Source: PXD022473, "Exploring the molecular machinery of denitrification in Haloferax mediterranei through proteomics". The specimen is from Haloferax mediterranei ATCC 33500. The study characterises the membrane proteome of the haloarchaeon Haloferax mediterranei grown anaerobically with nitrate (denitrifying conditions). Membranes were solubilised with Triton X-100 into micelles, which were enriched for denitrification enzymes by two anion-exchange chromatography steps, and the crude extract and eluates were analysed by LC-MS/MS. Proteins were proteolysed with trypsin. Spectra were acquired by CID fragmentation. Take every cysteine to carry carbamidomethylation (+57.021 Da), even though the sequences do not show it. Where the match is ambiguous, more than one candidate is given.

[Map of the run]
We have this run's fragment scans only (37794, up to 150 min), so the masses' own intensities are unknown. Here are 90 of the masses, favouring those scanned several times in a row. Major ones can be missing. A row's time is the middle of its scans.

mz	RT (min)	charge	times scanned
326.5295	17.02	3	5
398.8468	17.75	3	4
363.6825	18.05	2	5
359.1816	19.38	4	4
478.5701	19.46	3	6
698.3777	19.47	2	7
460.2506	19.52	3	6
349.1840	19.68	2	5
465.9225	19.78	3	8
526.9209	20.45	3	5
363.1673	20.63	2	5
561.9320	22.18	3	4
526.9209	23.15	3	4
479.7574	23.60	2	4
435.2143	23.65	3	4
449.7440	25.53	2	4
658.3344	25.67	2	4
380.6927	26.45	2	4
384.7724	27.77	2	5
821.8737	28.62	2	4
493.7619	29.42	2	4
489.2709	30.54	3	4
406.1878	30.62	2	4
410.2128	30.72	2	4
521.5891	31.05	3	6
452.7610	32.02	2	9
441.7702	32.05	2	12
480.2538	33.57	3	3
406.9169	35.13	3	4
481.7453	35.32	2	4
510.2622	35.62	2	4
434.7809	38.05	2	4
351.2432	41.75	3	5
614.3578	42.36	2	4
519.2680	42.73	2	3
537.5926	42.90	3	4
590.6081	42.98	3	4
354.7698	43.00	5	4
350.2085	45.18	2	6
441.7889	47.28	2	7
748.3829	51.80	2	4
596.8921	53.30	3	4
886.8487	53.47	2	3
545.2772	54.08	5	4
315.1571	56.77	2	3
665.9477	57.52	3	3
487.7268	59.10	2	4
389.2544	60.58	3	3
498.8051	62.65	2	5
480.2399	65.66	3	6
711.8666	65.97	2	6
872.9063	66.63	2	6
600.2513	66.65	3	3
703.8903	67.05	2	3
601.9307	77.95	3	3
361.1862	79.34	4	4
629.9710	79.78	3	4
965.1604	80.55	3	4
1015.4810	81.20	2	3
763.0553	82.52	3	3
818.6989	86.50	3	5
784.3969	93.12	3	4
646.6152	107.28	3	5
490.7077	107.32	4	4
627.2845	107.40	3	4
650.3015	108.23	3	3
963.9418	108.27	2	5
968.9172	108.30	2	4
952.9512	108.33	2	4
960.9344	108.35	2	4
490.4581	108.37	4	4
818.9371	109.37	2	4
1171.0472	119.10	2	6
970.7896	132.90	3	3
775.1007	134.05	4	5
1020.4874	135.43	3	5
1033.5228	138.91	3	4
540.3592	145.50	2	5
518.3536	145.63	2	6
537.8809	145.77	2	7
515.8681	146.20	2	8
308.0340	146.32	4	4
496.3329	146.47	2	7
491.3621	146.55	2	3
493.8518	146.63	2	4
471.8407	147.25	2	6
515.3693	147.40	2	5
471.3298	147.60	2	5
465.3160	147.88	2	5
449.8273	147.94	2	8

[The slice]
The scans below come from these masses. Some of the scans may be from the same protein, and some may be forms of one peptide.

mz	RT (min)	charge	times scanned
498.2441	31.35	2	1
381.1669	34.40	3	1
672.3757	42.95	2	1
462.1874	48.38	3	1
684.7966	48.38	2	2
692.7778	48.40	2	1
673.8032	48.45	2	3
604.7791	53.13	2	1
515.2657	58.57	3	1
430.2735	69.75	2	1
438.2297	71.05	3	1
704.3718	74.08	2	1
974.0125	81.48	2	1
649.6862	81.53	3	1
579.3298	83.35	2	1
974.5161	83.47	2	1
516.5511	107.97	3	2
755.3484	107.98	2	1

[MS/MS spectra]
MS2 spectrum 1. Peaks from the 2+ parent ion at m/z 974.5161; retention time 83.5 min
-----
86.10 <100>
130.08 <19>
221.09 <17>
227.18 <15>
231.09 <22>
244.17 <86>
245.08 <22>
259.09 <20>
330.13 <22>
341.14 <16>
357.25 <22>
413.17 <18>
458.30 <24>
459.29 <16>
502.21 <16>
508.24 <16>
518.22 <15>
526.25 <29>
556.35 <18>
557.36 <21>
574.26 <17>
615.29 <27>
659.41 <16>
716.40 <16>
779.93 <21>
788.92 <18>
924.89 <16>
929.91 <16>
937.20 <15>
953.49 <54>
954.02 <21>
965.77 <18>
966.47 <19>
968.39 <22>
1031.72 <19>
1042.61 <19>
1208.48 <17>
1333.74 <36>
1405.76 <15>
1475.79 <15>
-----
Matches:
1. EEITAAYQN[Deamidated]GVLTVTLPK (likely, 70%)
Protein: Heat-shock protein Hsp20 (hsp20, I3R1P1), if the peptide is right
Marked peaks:
86.10 → Imm-L/I
244.17 → y2+
259.09 → b2+
357.25 → y3+
458.30 → y4+
526.25 → b5-H2O+
557.36 → y5+
615.29 → b6+
779.93 → y15-H2O++
788.92 → y15++
1042.61 → y10+
1333.74 → y12+
1475.79 → y14+

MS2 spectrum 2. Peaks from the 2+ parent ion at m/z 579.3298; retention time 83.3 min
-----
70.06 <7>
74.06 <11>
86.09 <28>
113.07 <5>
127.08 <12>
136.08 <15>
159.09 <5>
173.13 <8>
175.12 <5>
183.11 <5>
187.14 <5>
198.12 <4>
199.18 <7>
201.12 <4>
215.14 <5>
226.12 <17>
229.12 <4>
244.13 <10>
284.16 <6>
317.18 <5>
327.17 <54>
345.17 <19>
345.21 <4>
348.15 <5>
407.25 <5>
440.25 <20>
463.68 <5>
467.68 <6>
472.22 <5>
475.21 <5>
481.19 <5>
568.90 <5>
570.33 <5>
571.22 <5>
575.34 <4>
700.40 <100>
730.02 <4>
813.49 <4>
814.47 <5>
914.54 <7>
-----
Matches:
1. [Carbamyl]-SLTLPTDVLR (possible, 40%)
Protein: Heat-shock protein Hsp20 (hsp20, I3R1P1), if the peptide is right
Marked peaks:
70.06 → Imm-P
86.09 → Imm-L/I
175.12 → y1+
215.14 → int(LT)
226.12 → b2-H2O+
244.13 → b2+
317.18 → a3+
327.17 → b3-H2O+
345.17 → b3+
407.25 → y7++
440.25 → b4-H2O+
570.33 → precursor-H2O++
700.40 → y6+
813.49 → y7+
914.54 → y8+

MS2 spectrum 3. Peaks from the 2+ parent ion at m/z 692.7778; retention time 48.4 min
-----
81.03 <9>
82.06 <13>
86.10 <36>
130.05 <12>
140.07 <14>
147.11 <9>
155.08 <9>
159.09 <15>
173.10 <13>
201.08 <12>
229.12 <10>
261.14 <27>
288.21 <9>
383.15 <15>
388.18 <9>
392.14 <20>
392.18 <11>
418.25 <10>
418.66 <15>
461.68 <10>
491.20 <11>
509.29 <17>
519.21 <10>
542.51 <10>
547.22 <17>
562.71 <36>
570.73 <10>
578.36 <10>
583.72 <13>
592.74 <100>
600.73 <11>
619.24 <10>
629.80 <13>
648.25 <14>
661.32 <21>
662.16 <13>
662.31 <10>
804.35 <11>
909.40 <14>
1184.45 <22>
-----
Matches:
1. AEPGADSTEIDIE with a calcium ion in place of two protons (+37.947 Da) (unlocalised) (possible, 40%)
Protein: Heat-shock protein Hsp20 (hsp20, I3R1P1), if the peptide is right
Marked peaks:
86.10 → Imm-L/I
173.10 → a2+
201.08 → b2+
261.14 → y2+
1184.45 → y11+

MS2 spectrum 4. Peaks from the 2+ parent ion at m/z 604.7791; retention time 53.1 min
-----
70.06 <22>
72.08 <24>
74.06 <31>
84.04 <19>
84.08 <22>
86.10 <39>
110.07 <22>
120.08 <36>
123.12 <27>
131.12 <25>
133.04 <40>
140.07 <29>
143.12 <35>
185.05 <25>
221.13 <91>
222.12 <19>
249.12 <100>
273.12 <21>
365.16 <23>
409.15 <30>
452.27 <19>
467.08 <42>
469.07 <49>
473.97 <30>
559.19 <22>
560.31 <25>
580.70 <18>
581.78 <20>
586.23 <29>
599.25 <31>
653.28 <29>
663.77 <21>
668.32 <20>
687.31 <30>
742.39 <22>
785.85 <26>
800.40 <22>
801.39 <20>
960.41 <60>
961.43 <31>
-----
Matches:
1. TFCDYAYIR (probable, 85%)
Protein: Uncharacterized protein (E6P09_19065, A0A4P8P9E7)
Marked peaks:
86.10 → Imm-L/I
120.08 → Imm-F
221.13 → a2+
249.12 → b2+
409.15 → b3+
800.40 → y6+
960.41 → y7+

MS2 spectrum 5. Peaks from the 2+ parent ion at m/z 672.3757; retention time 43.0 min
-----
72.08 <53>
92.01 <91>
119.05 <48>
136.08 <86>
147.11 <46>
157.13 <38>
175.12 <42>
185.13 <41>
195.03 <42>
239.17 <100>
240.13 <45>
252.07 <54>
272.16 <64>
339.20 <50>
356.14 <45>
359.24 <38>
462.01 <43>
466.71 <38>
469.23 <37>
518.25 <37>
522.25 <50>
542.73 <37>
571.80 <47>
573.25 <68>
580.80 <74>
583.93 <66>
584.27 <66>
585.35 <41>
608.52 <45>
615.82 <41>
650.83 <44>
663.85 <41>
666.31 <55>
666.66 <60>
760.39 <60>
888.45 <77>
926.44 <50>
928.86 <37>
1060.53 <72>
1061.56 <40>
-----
Matches:
1. LAVTAQTNADALR (probable, 90%)
Protein: 3-dehydroquinate dehydratase (aroD, I3R2M2)
Marked peaks:
72.08 → Imm-V
157.13 → a2+
175.12 → y1+
359.24 → y3+
522.25 → y10-NH3++
615.82 → y12++
663.85 → precursor-NH3++
760.39 → y7+
888.45 → y8+
1060.53 → y10+

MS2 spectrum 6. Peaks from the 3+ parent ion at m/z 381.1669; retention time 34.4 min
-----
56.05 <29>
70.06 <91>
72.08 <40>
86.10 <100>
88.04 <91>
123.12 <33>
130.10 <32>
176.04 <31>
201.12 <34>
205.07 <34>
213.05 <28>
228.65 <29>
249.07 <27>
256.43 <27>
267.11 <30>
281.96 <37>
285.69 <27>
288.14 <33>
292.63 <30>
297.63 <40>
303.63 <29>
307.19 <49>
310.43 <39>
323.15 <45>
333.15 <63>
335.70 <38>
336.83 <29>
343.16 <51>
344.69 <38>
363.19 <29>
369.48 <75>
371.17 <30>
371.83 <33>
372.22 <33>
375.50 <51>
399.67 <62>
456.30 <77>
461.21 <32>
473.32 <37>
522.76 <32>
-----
Matches: not identified

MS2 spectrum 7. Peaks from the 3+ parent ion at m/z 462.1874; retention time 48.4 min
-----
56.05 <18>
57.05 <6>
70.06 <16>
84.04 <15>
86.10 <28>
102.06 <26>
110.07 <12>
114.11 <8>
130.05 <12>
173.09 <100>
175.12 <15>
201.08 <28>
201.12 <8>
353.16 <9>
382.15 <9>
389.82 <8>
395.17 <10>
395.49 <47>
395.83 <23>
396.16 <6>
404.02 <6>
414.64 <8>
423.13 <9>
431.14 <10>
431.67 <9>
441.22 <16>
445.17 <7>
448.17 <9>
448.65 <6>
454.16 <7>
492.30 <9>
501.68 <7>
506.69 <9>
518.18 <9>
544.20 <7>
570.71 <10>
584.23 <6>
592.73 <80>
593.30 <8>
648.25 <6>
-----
Matches: no reliable match

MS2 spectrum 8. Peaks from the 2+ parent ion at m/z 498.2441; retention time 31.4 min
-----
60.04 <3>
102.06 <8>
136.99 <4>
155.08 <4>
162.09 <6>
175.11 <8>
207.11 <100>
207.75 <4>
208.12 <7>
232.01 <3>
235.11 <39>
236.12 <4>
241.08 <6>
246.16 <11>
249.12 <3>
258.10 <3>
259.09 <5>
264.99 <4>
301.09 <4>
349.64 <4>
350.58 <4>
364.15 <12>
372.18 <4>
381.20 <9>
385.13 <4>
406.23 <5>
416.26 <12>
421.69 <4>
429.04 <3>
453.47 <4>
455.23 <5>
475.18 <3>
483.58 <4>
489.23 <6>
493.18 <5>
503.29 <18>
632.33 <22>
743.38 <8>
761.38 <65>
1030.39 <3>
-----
Matches:
1. SFEESGLAR (confident, 99%)
Protein: Heat-shock protein Hsp20 (hsp20, I3R1P1)
Marked peaks:
60.04 → a1+
102.06 → Imm-E
207.11 → a2+
235.11 → b2+
241.08 → int(EE-H2O)
246.16 → y2+
259.09 → int(EE)
364.15 → b3+
381.20 → y7++
416.26 → y4+
475.18 → b4-H2O+
489.23 → precursor-H2O++
493.18 → b4+
503.29 → y5+
632.33 → y6+
743.38 → y7-H2O+
761.38 → y7+

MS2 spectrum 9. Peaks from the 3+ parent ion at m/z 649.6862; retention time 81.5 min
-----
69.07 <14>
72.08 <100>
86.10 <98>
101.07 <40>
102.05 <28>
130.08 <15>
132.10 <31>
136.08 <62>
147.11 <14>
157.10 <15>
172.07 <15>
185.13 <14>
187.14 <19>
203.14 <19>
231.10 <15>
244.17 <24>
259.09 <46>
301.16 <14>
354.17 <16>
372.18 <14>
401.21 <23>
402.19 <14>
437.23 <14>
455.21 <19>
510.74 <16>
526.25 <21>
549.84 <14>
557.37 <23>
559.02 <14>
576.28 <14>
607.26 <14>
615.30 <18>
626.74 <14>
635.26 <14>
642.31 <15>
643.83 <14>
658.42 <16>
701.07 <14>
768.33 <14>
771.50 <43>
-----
Matches:
1. EEITAAYQNGVLTVTLPK (probable, 90%)
Protein: Heat-shock protein Hsp20 (hsp20, I3R1P1)
Marked peaks:
72.08 → Imm-V
86.10 → Imm-L/I
101.07 → Imm-Q
102.05 → a1+
130.08 → y1-NH3+
136.08 → Imm-Y
147.11 → y1+
231.10 → a2+
244.17 → y2+
259.09 → b2+
354.17 → b3-H2O+
372.18 → b3+
455.21 → b4-H2O+
526.25 → b5-H2O+
557.37 → y5+
615.30 → b6+
658.42 → y6+
771.50 → y7+

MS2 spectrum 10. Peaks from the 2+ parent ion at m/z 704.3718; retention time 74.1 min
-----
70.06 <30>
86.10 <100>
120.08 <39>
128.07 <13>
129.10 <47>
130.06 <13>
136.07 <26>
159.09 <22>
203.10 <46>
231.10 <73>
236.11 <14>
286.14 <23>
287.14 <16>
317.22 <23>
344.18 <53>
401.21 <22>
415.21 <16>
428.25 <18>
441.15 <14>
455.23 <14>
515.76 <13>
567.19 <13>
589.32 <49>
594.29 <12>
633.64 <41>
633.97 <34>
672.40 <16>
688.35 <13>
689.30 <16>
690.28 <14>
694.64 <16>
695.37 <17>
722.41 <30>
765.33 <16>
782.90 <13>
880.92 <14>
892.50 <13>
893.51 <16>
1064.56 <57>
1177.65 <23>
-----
Matches:
1. TELGDGIYEIGLK (confident, 99%)
Protein: Uncharacterized protein (E6P09_19065, A0A4P8P9E7)
Marked peaks:
86.10 → Imm-L/I
129.10 → y1-H2O+
136.07 → Imm-Y
203.10 → a2+
231.10 → b2+
286.14 → int(LGD)
317.22 → y3+
344.18 → b3+
401.21 → b4+
589.32 → y11++
695.37 → precursor-H2O++
722.41 → y6+
892.50 → y8+
1064.56 → y10+
1177.65 → y11+

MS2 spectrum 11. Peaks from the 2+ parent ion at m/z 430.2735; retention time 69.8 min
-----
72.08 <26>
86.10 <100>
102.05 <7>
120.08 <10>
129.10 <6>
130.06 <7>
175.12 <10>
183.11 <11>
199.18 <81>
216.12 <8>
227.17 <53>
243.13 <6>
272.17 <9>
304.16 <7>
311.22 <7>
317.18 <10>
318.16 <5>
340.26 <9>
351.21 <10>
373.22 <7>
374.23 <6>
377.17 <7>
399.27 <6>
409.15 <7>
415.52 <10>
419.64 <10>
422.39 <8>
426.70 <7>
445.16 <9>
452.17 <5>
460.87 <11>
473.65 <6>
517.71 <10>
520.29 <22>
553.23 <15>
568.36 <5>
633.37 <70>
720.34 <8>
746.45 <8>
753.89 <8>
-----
Matches:
1. LLLFTPR (confident, 99%)
Protein: Aminomethyl transferase family protein (gcvT_2, I3R1J1)
Marked peaks:
86.10 → Imm-L/I
120.08 → Imm-F
175.12 → y1+
199.18 → a2+
227.17 → b2+
272.17 → y2+
317.18 → y5++
340.26 → b3+
373.22 → y3+
520.29 → y4+
633.37 → y5+
746.45 → y6+

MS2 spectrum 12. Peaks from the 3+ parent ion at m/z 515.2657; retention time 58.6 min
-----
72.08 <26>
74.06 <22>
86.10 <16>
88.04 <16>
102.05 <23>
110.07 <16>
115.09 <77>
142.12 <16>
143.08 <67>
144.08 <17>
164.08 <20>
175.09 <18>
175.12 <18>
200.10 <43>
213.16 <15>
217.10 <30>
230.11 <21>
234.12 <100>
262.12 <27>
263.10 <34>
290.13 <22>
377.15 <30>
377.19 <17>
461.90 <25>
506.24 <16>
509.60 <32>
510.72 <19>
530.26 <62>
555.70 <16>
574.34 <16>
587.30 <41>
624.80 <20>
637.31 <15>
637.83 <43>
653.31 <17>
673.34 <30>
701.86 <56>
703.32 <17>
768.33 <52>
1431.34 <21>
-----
Matches:
1. AAGATIVASVHDFER (probable, 90%)
Protein: 3-dehydroquinate dehydratase (aroD, I3R2M2)
Marked peaks:
72.08 → Imm-V
86.10 → Imm-L/I
88.04 → Imm-D
115.09 → a2+
143.08 → b2+
175.12 → y1+
200.10 → b3+
230.11 → int(GAT)
509.60 → precursor-NH3+++
530.26 → y9++
703.32 → y5+

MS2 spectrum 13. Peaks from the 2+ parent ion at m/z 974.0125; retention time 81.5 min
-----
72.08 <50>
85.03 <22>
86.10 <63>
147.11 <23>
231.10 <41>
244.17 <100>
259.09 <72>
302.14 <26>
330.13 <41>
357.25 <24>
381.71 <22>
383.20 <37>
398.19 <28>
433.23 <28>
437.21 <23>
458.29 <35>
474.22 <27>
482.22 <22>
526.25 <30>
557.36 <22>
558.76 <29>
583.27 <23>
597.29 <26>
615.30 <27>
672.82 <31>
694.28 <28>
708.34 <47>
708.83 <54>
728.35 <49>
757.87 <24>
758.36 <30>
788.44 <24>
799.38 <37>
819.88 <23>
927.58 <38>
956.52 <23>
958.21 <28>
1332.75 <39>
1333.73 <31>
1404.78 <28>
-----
The same neutral mass as scan 9, at another charge and at about the same time. Shared peaks include scan 9's b2+, b6+, y1+, y2+ and y5+.
Matches:
1. EEITAAYQNGVLTVTLPK (probable, 90%)
Protein: Heat-shock protein Hsp20 (hsp20, I3R1P1)
Marked peaks:
72.08 → Imm-V
86.10 → Imm-L/I
147.11 → y1+
231.10 → a2+
244.17 → y2+
259.09 → b2+
357.25 → y3+
458.29 → y4+
526.25 → b5-H2O+
557.36 → y5+
597.29 → b6-H2O+
615.30 → b6+
788.44 → y15++
927.58 → y9+
1332.75 → y12+

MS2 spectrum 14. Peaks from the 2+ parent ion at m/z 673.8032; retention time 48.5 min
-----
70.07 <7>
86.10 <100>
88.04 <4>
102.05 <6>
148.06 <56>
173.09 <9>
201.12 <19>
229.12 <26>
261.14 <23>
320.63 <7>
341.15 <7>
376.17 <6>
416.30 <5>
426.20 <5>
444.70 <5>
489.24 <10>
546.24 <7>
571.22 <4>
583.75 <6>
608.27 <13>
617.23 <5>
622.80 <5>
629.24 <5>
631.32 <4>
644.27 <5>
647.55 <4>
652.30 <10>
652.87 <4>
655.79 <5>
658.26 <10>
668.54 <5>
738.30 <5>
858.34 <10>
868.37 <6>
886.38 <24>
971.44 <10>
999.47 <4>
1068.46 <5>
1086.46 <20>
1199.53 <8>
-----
Matches:
1. AEPGADSTEIDIE (probable, 90%)
Protein: Heat-shock protein Hsp20 (hsp20, I3R1P1)
Marked peaks:
70.07 → Imm-P
86.10 → Imm-L/I
88.04 → Imm-D
102.05 → Imm-E
148.06 → y1+
173.09 → a2+
201.12 → int(ID-CO)
229.12 → int(ID)
261.14 → y2+
376.17 → y3+
426.20 → b5+
858.34 → b9+
971.44 → b10+
1068.46 → b11-H2O+
1086.46 → b11+
1199.53 → b12+

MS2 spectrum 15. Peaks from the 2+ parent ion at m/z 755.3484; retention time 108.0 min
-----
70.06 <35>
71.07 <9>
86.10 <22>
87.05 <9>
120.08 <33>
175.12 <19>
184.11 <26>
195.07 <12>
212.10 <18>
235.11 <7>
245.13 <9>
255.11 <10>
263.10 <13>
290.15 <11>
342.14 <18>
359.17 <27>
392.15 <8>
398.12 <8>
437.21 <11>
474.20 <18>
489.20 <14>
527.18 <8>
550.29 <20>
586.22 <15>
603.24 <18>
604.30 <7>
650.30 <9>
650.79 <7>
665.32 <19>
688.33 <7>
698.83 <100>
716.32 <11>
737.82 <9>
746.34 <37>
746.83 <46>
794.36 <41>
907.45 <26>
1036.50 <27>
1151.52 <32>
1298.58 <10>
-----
Matches:
1. NPFDEIEDLFDR (confident, 99%)
Protein: Heat-shock protein Hsp20 (hsp20, I3R1P1)
Marked peaks:
70.06 → Imm-P
86.10 → Imm-L/I
120.08 → Imm-F
175.12 → y1+
184.11 → a2+
195.07 → b2-NH3+
212.10 → b2+
235.11 → int(FD-CO)
245.13 → int(PF)
263.10 → int(FD)
290.15 → y2+
342.14 → b3-NH3+
359.17 → b3+
437.21 → y3+
474.20 → b4+
550.29 → y4+
586.22 → b5-NH3+
603.24 → b5+
665.32 → y5+
688.33 → a6+
716.32 → b6+
746.34 → precursor-H2O++
746.83 → precursor-NH3++
794.36 → y6+
907.45 → y7+
1036.50 → y8+
1151.52 → y9+
1298.58 → y10+

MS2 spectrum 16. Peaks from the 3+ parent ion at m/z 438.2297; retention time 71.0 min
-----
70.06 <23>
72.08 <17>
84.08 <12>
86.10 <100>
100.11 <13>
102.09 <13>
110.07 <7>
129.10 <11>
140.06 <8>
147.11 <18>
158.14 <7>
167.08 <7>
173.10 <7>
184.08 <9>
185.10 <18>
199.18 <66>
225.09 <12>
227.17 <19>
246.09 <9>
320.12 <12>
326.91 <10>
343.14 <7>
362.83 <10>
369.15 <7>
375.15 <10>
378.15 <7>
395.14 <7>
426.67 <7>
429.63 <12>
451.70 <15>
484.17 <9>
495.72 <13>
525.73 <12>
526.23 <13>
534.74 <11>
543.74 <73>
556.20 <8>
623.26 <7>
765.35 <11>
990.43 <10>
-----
Matches:
1. LLPSHWDMWK (probable, 85%)
Protein: Beta-lactamase (HFX_1714, I3R5B0)
Marked peaks:
70.06 → Imm-P
84.08 → Imm-K-NH3
86.10 → Imm-L/I
110.07 → Imm-H
129.10 → y1-H2O+
147.11 → y1+
199.18 → a2+
225.09 → int(SH)
227.17 → b2+
362.83 → y8+++
451.70 → y6++
534.74 → y8-H2O++
543.74 → y8++
765.35 → y5+

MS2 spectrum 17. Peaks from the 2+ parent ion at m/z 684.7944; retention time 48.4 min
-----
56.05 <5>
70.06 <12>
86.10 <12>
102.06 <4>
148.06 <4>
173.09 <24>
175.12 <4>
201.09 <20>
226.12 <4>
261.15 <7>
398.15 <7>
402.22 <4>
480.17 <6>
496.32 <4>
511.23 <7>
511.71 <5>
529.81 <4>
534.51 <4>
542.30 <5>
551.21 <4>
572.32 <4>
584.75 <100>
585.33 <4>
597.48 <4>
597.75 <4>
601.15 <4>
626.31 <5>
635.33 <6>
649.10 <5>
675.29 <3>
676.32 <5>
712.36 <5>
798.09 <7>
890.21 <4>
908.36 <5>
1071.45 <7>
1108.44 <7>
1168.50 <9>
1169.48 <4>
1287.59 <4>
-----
Matches:
1. AEPGADSTEIDIE and a sodium ion in place of a proton (+21.982 Da), position not fixed by the fragments (possible, 40%)
Protein: Heat-shock protein Hsp20 (hsp20, I3R1P1), if the peptide is right
Marked peaks:
70.06 → Imm-P
86.10 → Imm-L/I
102.06 → Imm-E
173.09 → a2+
201.09 → b2+
226.12 → int(PGA)
261.15 → y2+
398.15 → y3+
1071.45 → y10+
1108.44 → b11+
1168.50 → y11+

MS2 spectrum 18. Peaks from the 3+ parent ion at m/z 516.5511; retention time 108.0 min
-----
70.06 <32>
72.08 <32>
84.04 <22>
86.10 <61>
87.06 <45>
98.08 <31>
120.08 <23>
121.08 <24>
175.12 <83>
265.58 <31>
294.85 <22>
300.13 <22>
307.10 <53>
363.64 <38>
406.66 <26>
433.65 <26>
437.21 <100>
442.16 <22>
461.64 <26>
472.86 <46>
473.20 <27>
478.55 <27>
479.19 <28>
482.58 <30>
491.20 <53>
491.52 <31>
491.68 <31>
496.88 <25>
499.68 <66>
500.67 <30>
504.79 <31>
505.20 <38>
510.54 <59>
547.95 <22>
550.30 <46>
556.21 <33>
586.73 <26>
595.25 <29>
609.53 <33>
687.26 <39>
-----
Matches:
1. NPFDEIEDLFDR plus a calcium ion in place of two protons (+37.947 Da), site not determined (unlikely, 35%)
Protein: Heat-shock protein Hsp20 (hsp20, I3R1P1), if the peptide is right
Marked peaks:
70.06 → Imm-P
86.10 → Imm-L/I
87.06 → a1+
120.08 → Imm-F
175.12 → y1+
437.21 → y3+
510.54 → precursor-H2O+++
550.30 → y4+
586.73 → y9-NH3++
595.25 → y9++

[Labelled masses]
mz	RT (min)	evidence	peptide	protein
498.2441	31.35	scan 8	SFEESGLAR	hsp20
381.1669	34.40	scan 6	not assigned	-
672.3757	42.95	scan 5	LAVTAQTNADALR	aroD
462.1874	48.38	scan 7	not assigned	-
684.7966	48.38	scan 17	AEPGADSTEIDIE with a sodium ion in place of a proton (+21.982 Da); the site is not settled (only a guess)	hsp20, if the peptide is right
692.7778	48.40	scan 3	AEPGADSTEIDIE with a calcium ion in place of two protons (+37.947 Da) (unlocalised) (only a guess)	hsp20, if the peptide is right
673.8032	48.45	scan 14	AEPGADSTEIDIE	hsp20
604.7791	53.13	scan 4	TFCDYAYIR	Uncharacterized protein (A0A4P8P9E7)
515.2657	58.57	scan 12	AAGATIVASVHDFER	aroD
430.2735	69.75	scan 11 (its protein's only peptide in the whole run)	LLLFTPR	Aminomethyl transferase family protein (I3R1J1) (rests on one peptide)
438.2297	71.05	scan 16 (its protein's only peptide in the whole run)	LLPSHWDMWK	Beta-lactamase (I3R5B0) (rests on one peptide)
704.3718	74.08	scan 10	TELGDGIYEIGLK	Uncharacterized protein (A0A4P8P9E7)
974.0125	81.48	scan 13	EEITAAYQNGVLTVTLPK	hsp20
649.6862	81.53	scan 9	EEITAAYQNGVLTVTLPK	hsp20
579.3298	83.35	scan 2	[Carbamyl]-SLTLPTDVLR (only a guess)	hsp20, if the peptide is right
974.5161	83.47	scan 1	EEITAAYQN[Deamidated]GVLTVTLPK (uncertain)	hsp20, if the peptide is right
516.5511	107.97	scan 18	NPFDEIEDLFDR with a calcium ion in place of two protons (+37.947 Da) (unlocalised) (only a guess)	hsp20, if the peptide is right
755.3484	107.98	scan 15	NPFDEIEDLFDR	hsp20

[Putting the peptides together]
- Scans 4 and 10: 2 peptides of Uncharacterized protein (E6P09_19065, A0A4P8P9E7). These scans cover residues 299-311 and 339-347 of its 350 residues.
- Scans 5 and 12: 2 peptides of 3-dehydroquinate dehydratase (aroD, I3R2M2). These scans cover residues 110-124 and 147-159 of its 231 residues.
- Scans 8, 9, 13, 14 and 15: 4 peptides of Heat-shock protein Hsp20 (hsp20, I3R1P1). These scans cover residues 4-15, 19-27 and 105-135 of its 135 residues. Scans 1, 2, 3, 17 and 18 may belong here too.